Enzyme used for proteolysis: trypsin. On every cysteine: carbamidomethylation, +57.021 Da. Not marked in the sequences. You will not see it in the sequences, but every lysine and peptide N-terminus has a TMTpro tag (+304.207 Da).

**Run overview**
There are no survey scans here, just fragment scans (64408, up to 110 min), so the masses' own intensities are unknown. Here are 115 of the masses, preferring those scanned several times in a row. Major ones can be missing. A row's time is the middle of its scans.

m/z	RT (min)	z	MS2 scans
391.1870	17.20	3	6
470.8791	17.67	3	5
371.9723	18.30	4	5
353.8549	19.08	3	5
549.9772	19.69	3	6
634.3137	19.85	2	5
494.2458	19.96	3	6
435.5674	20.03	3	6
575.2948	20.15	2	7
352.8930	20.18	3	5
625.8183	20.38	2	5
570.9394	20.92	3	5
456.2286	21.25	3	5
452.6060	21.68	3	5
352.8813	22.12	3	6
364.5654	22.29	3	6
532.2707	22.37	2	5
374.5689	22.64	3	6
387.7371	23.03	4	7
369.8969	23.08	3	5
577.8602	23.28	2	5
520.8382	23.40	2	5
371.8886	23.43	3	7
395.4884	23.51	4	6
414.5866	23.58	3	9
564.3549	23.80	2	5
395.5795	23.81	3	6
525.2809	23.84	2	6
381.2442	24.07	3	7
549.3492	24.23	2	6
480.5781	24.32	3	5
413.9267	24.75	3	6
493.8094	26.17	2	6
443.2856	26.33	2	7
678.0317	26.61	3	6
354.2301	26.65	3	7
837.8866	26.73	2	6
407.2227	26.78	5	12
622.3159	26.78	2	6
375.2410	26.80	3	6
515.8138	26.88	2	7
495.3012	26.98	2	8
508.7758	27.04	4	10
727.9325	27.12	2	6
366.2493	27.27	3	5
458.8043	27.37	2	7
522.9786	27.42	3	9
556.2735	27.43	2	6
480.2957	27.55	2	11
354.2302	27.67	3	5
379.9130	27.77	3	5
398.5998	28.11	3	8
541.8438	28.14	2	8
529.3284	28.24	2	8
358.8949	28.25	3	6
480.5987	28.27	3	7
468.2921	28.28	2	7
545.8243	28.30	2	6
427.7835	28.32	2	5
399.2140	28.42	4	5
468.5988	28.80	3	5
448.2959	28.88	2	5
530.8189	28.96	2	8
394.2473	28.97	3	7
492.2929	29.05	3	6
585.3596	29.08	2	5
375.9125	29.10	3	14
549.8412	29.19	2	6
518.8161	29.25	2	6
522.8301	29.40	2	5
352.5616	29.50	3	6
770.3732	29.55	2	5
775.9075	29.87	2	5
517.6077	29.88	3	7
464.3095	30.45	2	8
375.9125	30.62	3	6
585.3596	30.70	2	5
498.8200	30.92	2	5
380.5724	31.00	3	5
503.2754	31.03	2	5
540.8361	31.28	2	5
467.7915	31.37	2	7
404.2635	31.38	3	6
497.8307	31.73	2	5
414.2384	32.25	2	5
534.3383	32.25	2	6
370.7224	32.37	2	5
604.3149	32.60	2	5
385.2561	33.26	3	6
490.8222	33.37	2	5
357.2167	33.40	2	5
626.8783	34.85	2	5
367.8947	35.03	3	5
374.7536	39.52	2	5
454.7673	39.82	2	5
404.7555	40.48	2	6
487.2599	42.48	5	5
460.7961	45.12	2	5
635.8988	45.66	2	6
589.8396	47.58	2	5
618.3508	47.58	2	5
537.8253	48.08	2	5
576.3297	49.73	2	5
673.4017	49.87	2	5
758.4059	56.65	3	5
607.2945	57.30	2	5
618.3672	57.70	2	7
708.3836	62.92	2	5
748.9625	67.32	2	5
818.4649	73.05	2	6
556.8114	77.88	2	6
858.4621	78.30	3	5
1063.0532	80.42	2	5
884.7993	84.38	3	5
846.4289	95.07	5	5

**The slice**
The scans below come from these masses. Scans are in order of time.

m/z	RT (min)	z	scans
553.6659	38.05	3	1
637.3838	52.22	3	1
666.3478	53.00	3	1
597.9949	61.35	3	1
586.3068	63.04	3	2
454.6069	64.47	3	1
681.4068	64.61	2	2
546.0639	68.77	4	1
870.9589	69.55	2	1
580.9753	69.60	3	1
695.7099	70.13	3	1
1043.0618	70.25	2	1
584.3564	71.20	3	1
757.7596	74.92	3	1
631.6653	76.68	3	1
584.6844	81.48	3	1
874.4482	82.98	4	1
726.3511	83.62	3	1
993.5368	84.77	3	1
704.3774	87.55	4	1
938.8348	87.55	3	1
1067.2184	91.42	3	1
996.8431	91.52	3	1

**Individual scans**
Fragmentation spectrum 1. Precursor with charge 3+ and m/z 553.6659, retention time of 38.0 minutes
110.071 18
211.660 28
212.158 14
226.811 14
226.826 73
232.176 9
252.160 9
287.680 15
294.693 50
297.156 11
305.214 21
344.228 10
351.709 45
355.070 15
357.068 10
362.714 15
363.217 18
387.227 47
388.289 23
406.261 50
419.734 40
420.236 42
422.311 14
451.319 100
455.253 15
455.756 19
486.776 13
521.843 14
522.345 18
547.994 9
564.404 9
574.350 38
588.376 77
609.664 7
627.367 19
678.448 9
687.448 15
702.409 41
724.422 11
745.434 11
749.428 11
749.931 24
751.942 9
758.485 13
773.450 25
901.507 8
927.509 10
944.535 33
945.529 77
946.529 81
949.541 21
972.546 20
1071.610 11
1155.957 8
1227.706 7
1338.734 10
Fragment annotation:
110.071 imm. H
294.693 y2(2+)
297.156 internal-PAQ
305.214 cleaved tag
344.228 y3(2+)
406.261 b1
451.319 y1
547.994 prec-NH3(3+)
574.350 b3
588.376 y2
627.367 y9(2+)
687.448 y3
702.409 b4
758.485 y4
773.450 b5
901.507 b6
972.546 b7
1071.610 b8
Proposed sequence: TPAQAQAVHK
Assignment confidence: 0.99

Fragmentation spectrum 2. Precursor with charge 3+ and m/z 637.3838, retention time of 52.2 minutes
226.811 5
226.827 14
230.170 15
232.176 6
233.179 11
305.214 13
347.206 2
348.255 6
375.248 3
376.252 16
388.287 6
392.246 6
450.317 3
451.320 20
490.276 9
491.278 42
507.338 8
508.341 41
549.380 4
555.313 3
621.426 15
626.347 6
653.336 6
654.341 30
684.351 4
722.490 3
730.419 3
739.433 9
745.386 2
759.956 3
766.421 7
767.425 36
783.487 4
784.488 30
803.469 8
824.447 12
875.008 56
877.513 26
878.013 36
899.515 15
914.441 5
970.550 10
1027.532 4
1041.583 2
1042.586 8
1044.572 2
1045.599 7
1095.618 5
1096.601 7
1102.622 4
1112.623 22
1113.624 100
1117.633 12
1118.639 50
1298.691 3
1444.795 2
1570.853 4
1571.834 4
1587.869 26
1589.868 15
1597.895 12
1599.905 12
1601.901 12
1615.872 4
Fragment annotation:
305.214 cleaved tag
392.246 b1
451.320 y1
549.380 y4(2+)
555.313 b2
684.351 b3
730.419 b7(2+)
759.956 y7(2+)
914.441 b5
1027.532 b6
Proposed sequence: SYEETLKK
Assignment confidence: 0.90

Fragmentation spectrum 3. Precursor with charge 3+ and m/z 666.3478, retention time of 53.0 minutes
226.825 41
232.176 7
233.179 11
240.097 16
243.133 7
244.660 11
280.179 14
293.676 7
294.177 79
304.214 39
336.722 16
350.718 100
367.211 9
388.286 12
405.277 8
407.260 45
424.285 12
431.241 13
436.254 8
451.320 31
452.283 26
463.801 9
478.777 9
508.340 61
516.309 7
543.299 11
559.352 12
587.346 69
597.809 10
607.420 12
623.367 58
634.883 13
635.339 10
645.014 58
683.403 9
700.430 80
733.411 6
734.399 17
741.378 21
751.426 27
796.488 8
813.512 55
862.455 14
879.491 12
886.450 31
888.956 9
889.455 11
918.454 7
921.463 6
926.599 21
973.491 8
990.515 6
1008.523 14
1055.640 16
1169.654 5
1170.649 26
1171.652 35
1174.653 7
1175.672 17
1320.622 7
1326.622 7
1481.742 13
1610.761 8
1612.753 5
Fragment annotation:
304.214 y2(2+)
424.285 a1
452.283 b1
478.777 y5(2+)
543.299 y6(2+)
607.420 y2
645.014 prec-CH4SO(3+)
1326.622 b9-CH4SO
Proposed sequence: FPDM[+15.9949]TEAYDKR
Assignment confidence: 0.90

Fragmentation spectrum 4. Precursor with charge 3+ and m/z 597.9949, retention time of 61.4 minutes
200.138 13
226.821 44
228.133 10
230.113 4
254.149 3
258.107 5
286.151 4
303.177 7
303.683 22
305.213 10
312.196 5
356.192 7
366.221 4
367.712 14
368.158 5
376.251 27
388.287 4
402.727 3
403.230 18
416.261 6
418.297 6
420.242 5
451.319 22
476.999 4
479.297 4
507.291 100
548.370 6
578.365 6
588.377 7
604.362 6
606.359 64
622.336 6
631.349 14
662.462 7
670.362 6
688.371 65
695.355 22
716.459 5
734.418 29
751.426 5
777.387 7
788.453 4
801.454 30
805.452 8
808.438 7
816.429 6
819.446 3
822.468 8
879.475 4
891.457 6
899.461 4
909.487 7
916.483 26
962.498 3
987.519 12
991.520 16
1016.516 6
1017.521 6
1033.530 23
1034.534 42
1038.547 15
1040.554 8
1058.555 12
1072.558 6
Fragment annotation:
200.138 internal-VQ-CO
228.133 internal-VQ
258.107 internal-AAD
286.151 y2-NH3
303.177 y2
305.213 cleaved tag
356.192 internal-NIQ
376.251 b1
416.261 y3
479.297 a2
507.291 b2
578.365 a3
606.359 b3
631.349 y5
670.362 y6-H2O
688.371 y6
734.418 b4
801.454 y7
805.452 b5
899.461 y8-NH3
916.483 y8
987.519 y9
991.520 b7
1040.554 y10-H2O
1058.555 y10
Proposed sequence: AMVQAADLGTNIQR
Assignment confidence: 0.99

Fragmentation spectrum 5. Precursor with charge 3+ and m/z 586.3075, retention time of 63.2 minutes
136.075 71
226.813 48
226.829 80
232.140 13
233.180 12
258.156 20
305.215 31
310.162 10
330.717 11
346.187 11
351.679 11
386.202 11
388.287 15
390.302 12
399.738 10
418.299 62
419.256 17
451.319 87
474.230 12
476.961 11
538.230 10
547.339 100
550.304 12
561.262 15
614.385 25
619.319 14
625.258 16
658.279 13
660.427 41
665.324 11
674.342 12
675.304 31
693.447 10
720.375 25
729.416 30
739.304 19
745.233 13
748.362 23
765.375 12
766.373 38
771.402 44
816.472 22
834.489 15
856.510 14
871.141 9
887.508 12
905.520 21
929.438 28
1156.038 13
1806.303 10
Fragment annotation:
258.156 y2-CH4SO
305.215 cleaved tag
386.202 internal-SALN
390.302 a1
418.299 b1
474.230 y4-CH4SO
538.230 y4
547.339 b2
561.262 y5-CH4SO
625.258 y5
660.427 b3
675.304 y6-CH4SO
739.304 y6
816.472 b5-H2O
834.489 b5
887.508 b6-H2O
905.520 b6
Proposed sequence: IEISSALNSTDM[+15.9949]R
Assignment confidence: 0.99

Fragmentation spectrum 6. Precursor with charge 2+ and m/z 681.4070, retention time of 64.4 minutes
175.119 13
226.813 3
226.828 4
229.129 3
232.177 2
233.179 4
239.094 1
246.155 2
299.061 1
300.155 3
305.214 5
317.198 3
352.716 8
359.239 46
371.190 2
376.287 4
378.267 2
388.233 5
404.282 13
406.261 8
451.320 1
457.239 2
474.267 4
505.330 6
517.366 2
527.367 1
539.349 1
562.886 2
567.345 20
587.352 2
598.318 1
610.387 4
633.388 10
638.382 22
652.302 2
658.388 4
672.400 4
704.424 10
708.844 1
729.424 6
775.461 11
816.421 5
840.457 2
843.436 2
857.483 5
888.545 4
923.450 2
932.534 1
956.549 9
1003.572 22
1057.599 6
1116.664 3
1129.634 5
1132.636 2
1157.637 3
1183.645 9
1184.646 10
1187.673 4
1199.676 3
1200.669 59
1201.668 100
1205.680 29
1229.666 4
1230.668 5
Fragment annotation:
175.119 y1
229.129 y2-NH3
246.155 y2
300.155 internal-ALD
305.214 cleaved tag
359.239 y3
371.190 internal-AALD
378.267 a1
406.261 b1
457.239 y4-NH3
474.267 y4
505.330 b2
587.352 y5
633.388 b3
658.388 y6
672.400 prec-H2O(2+)
704.424 b4
729.424 y7
775.461 b5
840.457 y8-NH3
857.483 y8
888.545 b6
956.549 y9
1003.572 b7
1116.664 b8
Proposed sequence: TVQAALDIAR
Assignment confidence: 0.99

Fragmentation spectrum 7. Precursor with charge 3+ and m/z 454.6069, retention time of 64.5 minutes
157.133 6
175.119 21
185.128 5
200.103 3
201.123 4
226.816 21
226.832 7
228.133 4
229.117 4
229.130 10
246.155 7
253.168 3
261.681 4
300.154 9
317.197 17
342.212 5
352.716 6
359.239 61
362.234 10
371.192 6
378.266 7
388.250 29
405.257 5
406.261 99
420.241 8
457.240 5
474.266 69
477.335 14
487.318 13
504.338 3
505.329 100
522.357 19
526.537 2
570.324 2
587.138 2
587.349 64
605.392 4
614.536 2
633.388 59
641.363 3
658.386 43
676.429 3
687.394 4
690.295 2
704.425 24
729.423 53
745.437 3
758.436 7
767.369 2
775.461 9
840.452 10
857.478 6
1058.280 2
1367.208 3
The same neutral mass as scan 6, in a different charge state and at about the same time. Shared peaks include that scan's y1, y2, y3, y4, y5, y6, y7 and y8.
Fragment annotation:
157.133 internal-AL-CO
175.119 y1
185.128 internal-AL
200.103 internal-QA
201.123 internal-LD-CO
228.133 internal-VQ
229.117 internal-LD
229.130 y2-NH3
246.155 y2
300.154 internal-ALD
342.212 y3-NH3
359.239 y3
371.192 internal-AALD
378.266 a1
406.261 b1
420.241 y8-H2O(2+)
457.240 y4-NH3
474.266 y4
477.335 a2
487.318 b2-H2O
505.329 b2
570.324 y5-NH3
587.349 y5
605.392 a3
633.388 b3
641.363 y6-NH3
658.386 y6
676.429 a4
687.394 b4-NH3
704.425 b4
729.423 y7
758.436 b5-NH3
775.461 b5
840.452 y8-NH3
857.478 y8
Proposed sequence: TVQAALDIAR
Assignment confidence: 0.99

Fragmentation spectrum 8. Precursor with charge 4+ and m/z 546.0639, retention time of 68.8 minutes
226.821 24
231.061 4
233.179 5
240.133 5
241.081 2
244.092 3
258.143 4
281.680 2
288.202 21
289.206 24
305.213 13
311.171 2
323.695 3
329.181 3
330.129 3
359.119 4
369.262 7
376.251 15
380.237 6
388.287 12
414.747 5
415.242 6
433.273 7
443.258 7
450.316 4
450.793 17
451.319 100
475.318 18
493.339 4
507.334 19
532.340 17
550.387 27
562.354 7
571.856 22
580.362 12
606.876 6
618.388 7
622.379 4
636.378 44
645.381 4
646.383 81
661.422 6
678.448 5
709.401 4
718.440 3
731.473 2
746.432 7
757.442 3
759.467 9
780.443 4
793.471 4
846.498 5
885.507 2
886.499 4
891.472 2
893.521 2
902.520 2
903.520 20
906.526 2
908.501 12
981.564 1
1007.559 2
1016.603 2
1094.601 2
Fragment annotation:
231.061 internal-DD
240.133 internal-ISG-H2O
244.092 internal-DQ
258.143 internal-ISG
305.213 cleaved tag
329.181 internal-SGIA
330.129 internal-VDD
359.119 internal-DDQ
376.251 b1
451.319 y1
475.318 b2
532.340 b3
550.387 y2
618.388 a4
646.383 b4
661.422 y3-NH3
678.448 y3
731.473 a5
759.467 b5
793.471 y4
846.498 b6
885.507 b7-H2O
886.499 b7-NH3
891.472 y5-NH3
903.520 b7
908.501 y5
1007.559 y6
1016.603 b8
1094.601 y7
Proposed sequence: AVGNISGIASVDDQVK
Assignment confidence: 0.99

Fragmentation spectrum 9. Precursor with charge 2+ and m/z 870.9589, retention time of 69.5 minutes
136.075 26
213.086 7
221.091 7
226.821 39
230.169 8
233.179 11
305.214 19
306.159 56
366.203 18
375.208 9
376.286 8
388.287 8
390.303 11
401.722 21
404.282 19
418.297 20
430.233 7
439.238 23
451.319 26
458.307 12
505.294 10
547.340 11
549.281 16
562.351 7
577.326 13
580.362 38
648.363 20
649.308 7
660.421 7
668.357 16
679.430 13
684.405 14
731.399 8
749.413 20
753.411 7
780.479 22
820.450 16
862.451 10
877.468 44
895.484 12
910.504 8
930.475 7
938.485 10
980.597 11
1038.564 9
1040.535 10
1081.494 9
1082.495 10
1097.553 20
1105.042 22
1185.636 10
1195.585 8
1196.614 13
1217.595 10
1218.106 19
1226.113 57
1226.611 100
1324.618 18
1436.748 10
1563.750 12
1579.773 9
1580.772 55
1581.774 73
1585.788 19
Relative to scan 5, the neutral mass is about 16.00 Da lighter. The peaks in common include that scan's b1, b2 and b3.
Fragment annotation:
305.214 cleaved tag
306.159 y2
390.303 a1
418.297 b1
547.340 b2
660.421 b3
862.451 prec-NH3(2+)
1081.494 y10
1082.495 y10 M+1
Proposed sequence: IEISSALNSTDMR
Assignment confidence: 0.90

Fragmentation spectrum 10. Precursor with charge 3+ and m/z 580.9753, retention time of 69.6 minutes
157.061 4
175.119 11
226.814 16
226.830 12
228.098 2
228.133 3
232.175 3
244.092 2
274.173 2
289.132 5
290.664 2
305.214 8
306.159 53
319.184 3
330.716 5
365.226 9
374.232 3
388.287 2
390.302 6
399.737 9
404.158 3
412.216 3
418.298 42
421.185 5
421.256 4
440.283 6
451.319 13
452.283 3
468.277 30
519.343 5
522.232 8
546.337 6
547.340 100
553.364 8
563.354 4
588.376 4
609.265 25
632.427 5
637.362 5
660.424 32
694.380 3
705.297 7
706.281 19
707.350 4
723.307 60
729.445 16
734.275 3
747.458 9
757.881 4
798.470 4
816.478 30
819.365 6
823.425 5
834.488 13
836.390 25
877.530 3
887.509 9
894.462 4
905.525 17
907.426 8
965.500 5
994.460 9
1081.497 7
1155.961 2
The same neutral mass as scan 9, at another charge and at about the same time. Recurring here: scan 9's b1, b2, b3, y2 and y10.
Fragment annotation:
175.119 y1
228.133 internal-LN
289.132 y2-NH3
305.214 cleaved tag
306.159 y2
390.302 a1
404.158 y3-NH3
418.298 b1
421.185 y3
519.343 a2
522.232 y4
547.340 b2
609.265 y5
632.427 a3
660.424 b3
705.297 y6-H2O
706.281 y6-NH3
723.307 y6
729.445 b4-H2O
747.458 b4
816.478 b5-H2O
819.365 y7-NH3
834.488 b5
836.390 y7
877.530 a6
887.509 b6-H2O
905.525 b6
907.426 y8
994.460 y9
1081.497 y10
Proposed sequence: IEISSALNSTDMR
Assignment confidence: 0.99

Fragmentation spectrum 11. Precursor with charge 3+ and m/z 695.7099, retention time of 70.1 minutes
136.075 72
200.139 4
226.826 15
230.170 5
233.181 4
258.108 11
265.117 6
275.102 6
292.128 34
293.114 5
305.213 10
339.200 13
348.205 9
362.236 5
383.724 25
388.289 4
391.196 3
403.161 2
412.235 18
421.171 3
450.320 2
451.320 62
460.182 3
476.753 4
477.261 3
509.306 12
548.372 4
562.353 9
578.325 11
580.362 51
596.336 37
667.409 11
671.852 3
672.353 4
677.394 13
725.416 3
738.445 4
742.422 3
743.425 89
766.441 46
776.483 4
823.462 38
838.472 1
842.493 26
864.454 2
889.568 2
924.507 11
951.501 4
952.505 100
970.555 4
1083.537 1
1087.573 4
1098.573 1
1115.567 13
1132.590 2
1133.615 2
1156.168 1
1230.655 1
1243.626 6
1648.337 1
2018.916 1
Fragment annotation:
136.075 imm. Y
258.108 internal-AGE
265.117 internal-EY-CO
275.102 internal-EY-H2O
292.128 internal-YQ
293.114 internal-EY
305.213 cleaved tag
362.236 b1
391.196 internal-YQV
403.161 internal-EYQ-H2O
421.171 internal-EYQ
451.320 y1
477.261 y5-NH3(2+)
509.306 b2
562.353 y2-H2O
578.325 b3-H2O
580.362 y2
596.336 b3
677.394 b4-H2O
725.416 y3-H2O
738.445 a5
743.425 y3
766.441 b5
823.462 b6
842.493 y4
924.507 a7
952.505 b7
970.555 y5
1087.573 a8
1115.567 b8
1133.615 y6
1243.626 b9
Proposed sequence: GFSVAGEYQVYEK
Assignment confidence: 0.99

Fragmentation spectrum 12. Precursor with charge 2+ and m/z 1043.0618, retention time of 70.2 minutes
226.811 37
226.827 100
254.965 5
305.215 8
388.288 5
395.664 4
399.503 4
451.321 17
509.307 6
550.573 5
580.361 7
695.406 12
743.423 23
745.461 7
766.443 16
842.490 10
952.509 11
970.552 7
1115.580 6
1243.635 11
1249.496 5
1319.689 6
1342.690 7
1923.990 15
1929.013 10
Same neutral mass as scan 11, in a different charge state and at about the same time. Recurring here: that scan's b7, b8, b9, y1, y2, y3, y4 and y5.
Fragment annotation:
305.215 cleaved tag
451.321 y1
509.307 b2
580.361 y2
695.406 b4
743.423 y3
766.443 b5
842.490 y4
952.509 b7
970.552 y5
1115.580 b8
1243.635 b9
1319.689 y8
1342.690 b10
Proposed sequence: GFSVAGEYQVYEK
Assignment confidence: 0.99

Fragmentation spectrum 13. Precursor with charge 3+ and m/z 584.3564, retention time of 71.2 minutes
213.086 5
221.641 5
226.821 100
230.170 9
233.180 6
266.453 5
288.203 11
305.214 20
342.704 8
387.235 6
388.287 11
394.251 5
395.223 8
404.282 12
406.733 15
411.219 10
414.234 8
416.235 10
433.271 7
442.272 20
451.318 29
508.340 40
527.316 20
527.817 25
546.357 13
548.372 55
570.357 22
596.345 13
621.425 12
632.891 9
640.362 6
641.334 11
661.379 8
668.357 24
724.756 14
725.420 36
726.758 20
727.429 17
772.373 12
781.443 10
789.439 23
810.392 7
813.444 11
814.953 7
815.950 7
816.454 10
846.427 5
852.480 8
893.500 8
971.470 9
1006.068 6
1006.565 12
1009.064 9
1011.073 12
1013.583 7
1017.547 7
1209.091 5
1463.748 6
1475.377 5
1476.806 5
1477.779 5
Fragment annotation:
305.214 cleaved tag
433.271 b1
451.318 y1
508.340 y2
546.357 b2
621.425 y3
661.379 b3
789.439 b4
1017.547 b6
Proposed sequence: QLN[+0.9840]QVEILGK
Assignment confidence: 0.95

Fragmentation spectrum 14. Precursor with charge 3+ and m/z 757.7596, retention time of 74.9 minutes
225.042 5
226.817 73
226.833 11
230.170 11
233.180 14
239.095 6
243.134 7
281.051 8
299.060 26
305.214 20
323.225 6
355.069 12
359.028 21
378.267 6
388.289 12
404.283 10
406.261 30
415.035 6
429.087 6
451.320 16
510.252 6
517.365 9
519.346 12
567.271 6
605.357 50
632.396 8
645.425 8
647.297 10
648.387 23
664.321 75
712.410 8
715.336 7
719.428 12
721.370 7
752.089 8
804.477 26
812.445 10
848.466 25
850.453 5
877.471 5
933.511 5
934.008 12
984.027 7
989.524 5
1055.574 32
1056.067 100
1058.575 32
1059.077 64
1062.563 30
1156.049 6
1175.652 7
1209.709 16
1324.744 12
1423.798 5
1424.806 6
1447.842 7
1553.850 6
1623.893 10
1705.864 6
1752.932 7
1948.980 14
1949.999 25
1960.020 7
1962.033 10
Fragment annotation:
305.214 cleaved tag
378.267 a1
406.261 b1
510.252 y4
519.346 b2
567.271 y5
605.357 y8(2+)
647.297 y6-NH3
648.387 b3
664.321 y6
712.410 y10(2+)
719.428 b4
752.089 prec-NH3(3+)
804.477 b9(2+)
812.445 y12(2+)
848.466 b5
933.511 y14(2+)
1062.563 b7
1175.652 b8
1209.709 y8
1324.744 y9
1423.798 y10
1424.806 y10 M+1
1623.893 y12
1752.932 y13
Proposed sequence: TIEAEVDLKPGGMFR
Assignment confidence: 0.99

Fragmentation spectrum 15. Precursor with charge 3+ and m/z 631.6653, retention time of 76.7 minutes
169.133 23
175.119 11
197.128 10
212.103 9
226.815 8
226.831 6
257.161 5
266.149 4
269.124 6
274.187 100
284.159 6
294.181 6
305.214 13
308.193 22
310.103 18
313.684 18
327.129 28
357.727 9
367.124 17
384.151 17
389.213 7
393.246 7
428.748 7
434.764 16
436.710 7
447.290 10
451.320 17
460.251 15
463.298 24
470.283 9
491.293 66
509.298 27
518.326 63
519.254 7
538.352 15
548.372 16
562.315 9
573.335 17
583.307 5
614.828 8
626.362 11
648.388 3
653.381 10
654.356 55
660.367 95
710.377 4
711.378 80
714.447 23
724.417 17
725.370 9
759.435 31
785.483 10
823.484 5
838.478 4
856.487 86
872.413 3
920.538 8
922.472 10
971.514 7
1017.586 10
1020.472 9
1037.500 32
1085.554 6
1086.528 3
Fragment annotation:
169.133 internal-PV-CO
175.119 y1
197.128 internal-PV
212.103 internal-PN
257.161 y2-NH3
266.149 internal-PVS-H2O
269.124 internal-GPN
274.187 y2
284.159 internal-PVS
305.214 cleaved tag
327.129 internal-PND
384.151 internal-GPND
389.213 y3
428.748 y8(2+)
460.251 y4
463.298 a1
491.293 b1
573.335 y5
583.307 internal-PVSLAD
626.362 a2
654.356 b2
660.367 y6
711.378 b3
759.435 y7
838.478 y8-H2O
856.487 y8
922.472 b5
971.514 y9
1020.472 b6-NH3
1037.500 b6
1085.554 y10
Proposed sequence: WYGPNDPVSLADVR
Assignment confidence: 0.99
Another precursor seems to contribute: AAAPVATASSDIFPPVADSK (4+, m/z 631.60): b2 447.290, y1 451.320, b3 518.326, y2 538.352, y3 653.381, b5 714.447, y4 724.417, b6 785.483, y5 823.484, y6 920.538, y7 1017.586

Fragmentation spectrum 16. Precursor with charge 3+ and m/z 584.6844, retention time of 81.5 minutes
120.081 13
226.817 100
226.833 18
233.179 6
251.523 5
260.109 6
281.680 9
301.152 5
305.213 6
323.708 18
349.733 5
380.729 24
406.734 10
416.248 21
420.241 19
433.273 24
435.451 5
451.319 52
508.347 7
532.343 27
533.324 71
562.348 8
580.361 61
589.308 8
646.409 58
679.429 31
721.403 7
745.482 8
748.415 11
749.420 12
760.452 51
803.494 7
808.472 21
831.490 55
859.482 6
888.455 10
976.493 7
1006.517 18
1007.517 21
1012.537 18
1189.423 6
Fragment annotation:
281.680 y2-H2O(2+)
305.213 cleaved tag
420.241 b1
451.319 y1
533.324 b2
562.348 y2-H2O
580.361 y2
646.409 b3
679.429 y3
760.452 b4
803.494 a5
808.472 y4
831.490 b5
Proposed sequence: DLINALEVEK
Assignment confidence: 0.99

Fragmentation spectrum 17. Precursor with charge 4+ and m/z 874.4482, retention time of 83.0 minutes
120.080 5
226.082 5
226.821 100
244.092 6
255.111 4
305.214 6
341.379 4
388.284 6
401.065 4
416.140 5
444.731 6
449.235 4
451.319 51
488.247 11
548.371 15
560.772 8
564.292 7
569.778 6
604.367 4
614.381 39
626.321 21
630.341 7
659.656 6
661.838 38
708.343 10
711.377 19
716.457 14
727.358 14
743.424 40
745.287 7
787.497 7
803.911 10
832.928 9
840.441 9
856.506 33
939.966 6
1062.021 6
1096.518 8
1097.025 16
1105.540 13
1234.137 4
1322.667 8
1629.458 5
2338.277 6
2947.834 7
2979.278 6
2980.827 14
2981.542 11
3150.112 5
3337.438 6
Fragment annotation:
226.082 internal-NE-H2O
244.092 internal-NE
305.214 cleaved tag
444.731 b5(2+)
451.319 y1
488.247 b6(2+)
560.772 b7-H2O(2+)
569.778 b7(2+)
604.367 b3
614.381 y2
626.321 b8(2+)
661.838 b9(2+)
711.377 b10(2+)
743.424 y3
803.911 b12(2+)
856.506 y4
939.966 b15(2+)
1096.518 b18-NH3(2+)
1097.025 b18-NH3(2+) M+1
1322.667 b9
Proposed sequence: ELGM[+15.9949]HSYLAVGQGSQNESLMSVIEYK
Assignment confidence: 0.99

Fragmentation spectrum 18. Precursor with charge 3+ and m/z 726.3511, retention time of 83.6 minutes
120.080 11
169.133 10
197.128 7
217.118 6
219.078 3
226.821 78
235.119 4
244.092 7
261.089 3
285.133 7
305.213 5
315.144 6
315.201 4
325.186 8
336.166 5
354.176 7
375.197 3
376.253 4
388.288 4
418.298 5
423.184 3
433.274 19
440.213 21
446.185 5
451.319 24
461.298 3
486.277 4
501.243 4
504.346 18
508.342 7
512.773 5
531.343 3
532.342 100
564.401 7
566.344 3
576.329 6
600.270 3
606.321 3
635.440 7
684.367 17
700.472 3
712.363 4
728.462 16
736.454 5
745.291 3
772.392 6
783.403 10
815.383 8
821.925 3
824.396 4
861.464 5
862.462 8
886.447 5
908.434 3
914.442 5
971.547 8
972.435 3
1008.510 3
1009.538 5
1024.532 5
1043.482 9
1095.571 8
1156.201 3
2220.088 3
Fragment annotation:
120.080 imm. F
217.118 y2
305.213 cleaved tag
325.186 internal-PVQ
336.166 y3-H2O
354.176 y3
376.253 b1
433.274 b2
440.213 internal-PVQD
446.185 internal-MWQ
501.243 y4
504.346 a3
532.342 b3
700.472 a5
728.462 b5
815.383 y6
971.547 b7
Proposed sequence: AGVPVQDMEMWQFHPT
Assignment confidence: 0.99

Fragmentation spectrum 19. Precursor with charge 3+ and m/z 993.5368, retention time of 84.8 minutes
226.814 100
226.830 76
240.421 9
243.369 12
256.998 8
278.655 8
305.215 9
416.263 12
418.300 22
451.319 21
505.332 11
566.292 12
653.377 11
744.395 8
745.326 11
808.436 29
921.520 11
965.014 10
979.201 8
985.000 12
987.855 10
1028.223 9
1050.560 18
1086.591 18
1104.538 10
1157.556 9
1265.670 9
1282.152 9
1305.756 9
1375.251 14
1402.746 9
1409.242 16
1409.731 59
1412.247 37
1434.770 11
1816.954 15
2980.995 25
Fragment annotation:
305.215 cleaved tag
416.263 y3
418.300 b1
505.332 b2
653.377 y8(2+)
744.395 y6
808.436 b5
921.520 b6
965.014 y13(2+)
987.855 prec-NH3(3+)
1050.560 b7
1282.152 b17(2+)
1305.756 y8
1402.746 b19(2+)
1434.770 y9
Proposed sequence: LSTSDLEISFFEKEEAQQLR
Assignment confidence: 0.99

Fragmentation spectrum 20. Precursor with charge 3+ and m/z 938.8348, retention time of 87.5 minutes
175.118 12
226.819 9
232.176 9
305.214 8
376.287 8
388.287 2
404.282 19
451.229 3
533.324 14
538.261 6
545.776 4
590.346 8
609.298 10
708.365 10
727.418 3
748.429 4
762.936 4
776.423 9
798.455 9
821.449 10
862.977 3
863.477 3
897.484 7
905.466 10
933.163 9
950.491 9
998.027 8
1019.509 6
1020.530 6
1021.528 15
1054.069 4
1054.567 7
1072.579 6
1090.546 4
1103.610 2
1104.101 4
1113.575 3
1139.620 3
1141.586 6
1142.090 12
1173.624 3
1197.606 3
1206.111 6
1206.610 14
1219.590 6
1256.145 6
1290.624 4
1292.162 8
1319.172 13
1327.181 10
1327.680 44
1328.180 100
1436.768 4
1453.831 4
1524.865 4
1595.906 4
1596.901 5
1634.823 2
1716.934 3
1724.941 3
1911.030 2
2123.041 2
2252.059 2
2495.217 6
Fragment annotation:
175.118 y1
305.214 cleaved tag
376.287 a1
404.282 b1
451.229 y3
533.324 b2
538.261 y4
590.346 b3
609.298 y5
708.365 y6
727.418 y10(2+)
748.429 a4
762.936 y11(2+)
776.423 b4
798.455 y12(2+)
821.449 y7
862.977 y13(2+)
863.477 y13(2+) M+1
897.484 b11(2+)
905.466 b5
933.163 prec-NH3(3+)
950.491 y8
1019.509 b6
1021.528 y9
1054.069 b14(2+)
1054.567 b14(2+) M+1
1090.546 b7
1103.610 b15(2+)
1141.586 y18(2+)
1142.090 y18(2+) M+1
1173.624 b17-H2O(2+)
1197.606 y19-NH3(2+)
1206.111 y19(2+)
1206.610 y19(2+) M+1
1219.590 b8
1290.624 b9
1453.831 y10
1524.865 y11
1595.906 y12
1596.901 y12 M+1
1724.941 y13
Proposed sequence: VEGWENAEAAKAEIVASFER
Assignment confidence: 0.99

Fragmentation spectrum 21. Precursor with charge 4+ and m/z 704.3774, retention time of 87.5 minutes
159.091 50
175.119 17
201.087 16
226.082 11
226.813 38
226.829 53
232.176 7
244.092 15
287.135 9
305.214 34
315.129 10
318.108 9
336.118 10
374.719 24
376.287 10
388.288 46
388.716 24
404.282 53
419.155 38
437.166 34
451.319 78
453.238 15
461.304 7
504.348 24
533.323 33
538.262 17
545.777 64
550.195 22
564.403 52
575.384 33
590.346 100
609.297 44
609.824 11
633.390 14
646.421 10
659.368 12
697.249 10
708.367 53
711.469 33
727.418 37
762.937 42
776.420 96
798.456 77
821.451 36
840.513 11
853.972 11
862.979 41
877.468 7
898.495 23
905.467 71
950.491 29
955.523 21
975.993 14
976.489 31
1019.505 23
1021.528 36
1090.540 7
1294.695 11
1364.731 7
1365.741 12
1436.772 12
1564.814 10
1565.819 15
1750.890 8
The same neutral mass as scan 20, at another charge and at about the same time. Recurring here: that scan's y6, y7, y8, y9, y10(2+), y11(2+), y12(2+) and y13(2+).
Fragment annotation:
159.091 imm. W
175.119 y1
201.087 internal-AE
226.082 internal-EN-H2O
244.092 internal-EN
287.135 y2-NH3
305.214 cleaved tag
315.129 internal-ENA
376.287 a1
404.282 b1
504.348 internal-AK
533.323 b2
538.262 y4
575.384 internal-AAK
590.346 b3
609.297 y5
633.390 internal-KAE
646.421 internal-AAKA
708.367 y6
727.418 y10(2+)
762.937 y11(2+)
776.420 b4
798.456 y12(2+)
821.451 y7
853.972 y13-H2O(2+)
862.979 y13(2+)
877.468 a5
898.495 y14(2+)
905.467 b5
950.491 y8
955.523 y15(2+)
1019.505 b6
1021.528 y9
1090.540 b7
Proposed sequence: VEGWENAEAAKAEIVASFER
Assignment confidence: 0.99

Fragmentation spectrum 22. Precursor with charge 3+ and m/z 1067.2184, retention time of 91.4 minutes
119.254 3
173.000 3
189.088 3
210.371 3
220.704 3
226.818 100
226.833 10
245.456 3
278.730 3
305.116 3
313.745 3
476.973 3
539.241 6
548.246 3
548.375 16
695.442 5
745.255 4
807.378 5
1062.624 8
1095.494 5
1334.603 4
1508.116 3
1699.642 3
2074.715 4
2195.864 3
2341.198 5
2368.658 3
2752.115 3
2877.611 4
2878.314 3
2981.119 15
Fragment annotation:
548.375 y2
695.442 y3
807.378 b6
1062.624 y7
1095.494 b9
1334.603 b12-H2O
Proposed sequence: GGSDADSNSIGSIIGELEMPVGNFPK
Assignment confidence: 0.60

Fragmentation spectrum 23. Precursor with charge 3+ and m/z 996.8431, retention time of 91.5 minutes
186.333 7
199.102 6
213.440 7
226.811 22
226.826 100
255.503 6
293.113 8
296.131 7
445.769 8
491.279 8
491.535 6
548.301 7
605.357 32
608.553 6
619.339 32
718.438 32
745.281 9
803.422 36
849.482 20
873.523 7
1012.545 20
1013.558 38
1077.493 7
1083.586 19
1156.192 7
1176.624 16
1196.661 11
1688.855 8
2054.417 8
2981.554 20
Fragment annotation:
293.113 internal-YE
491.279 b2
548.301 b3
605.357 y3
619.339 b4
718.438 y4
803.422 b6
849.482 y5
1012.545 y6
1013.558 b8
1083.586 y7
1176.624 b9
1196.661 y8
Proposed sequence: GEGAPSPIYEGEDSVIAYMLD[-18.0106]GK
Assignment confidence: 0.90

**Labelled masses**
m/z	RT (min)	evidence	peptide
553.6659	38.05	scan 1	TPAQAQAVHK
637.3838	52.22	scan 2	SYEETLKK
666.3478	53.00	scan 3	FPDM[+15.9949]TEAYDKR
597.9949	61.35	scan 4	AMVQAADLGTNIQR
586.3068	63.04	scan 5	IEISSALNSTDM[+15.9949]R
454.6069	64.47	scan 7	TVQAALDIAR
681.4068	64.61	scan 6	TVQAALDIAR
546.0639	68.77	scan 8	AVGNISGIASVDDQVK
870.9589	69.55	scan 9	IEISSALNSTDMR
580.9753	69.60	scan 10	IEISSALNSTDMR
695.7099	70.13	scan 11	GFSVAGEYQVYEK
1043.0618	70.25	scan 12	GFSVAGEYQVYEK
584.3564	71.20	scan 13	QLN[+0.9840]QVEILGK
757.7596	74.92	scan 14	TIEAEVDLKPGGMFR
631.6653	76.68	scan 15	WYGPNDPVSLADVR
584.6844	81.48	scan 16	DLINALEVEK
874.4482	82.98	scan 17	ELGM[+15.9949]HSYLAVGQGSQNESLMSVIEYK
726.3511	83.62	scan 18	AGVPVQDMEMWQFHPT
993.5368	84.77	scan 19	LSTSDLEISFFEKEEAQQLR
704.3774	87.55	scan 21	VEGWENAEAAKAEIVASFER
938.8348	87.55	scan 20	VEGWENAEAAKAEIVASFER
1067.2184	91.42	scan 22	GGSDADSNSIGSIIGELEMPVGNFPK (uncertain)
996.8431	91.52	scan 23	GEGAPSPIYEGEDSVIAYMLD[-18.0106]GK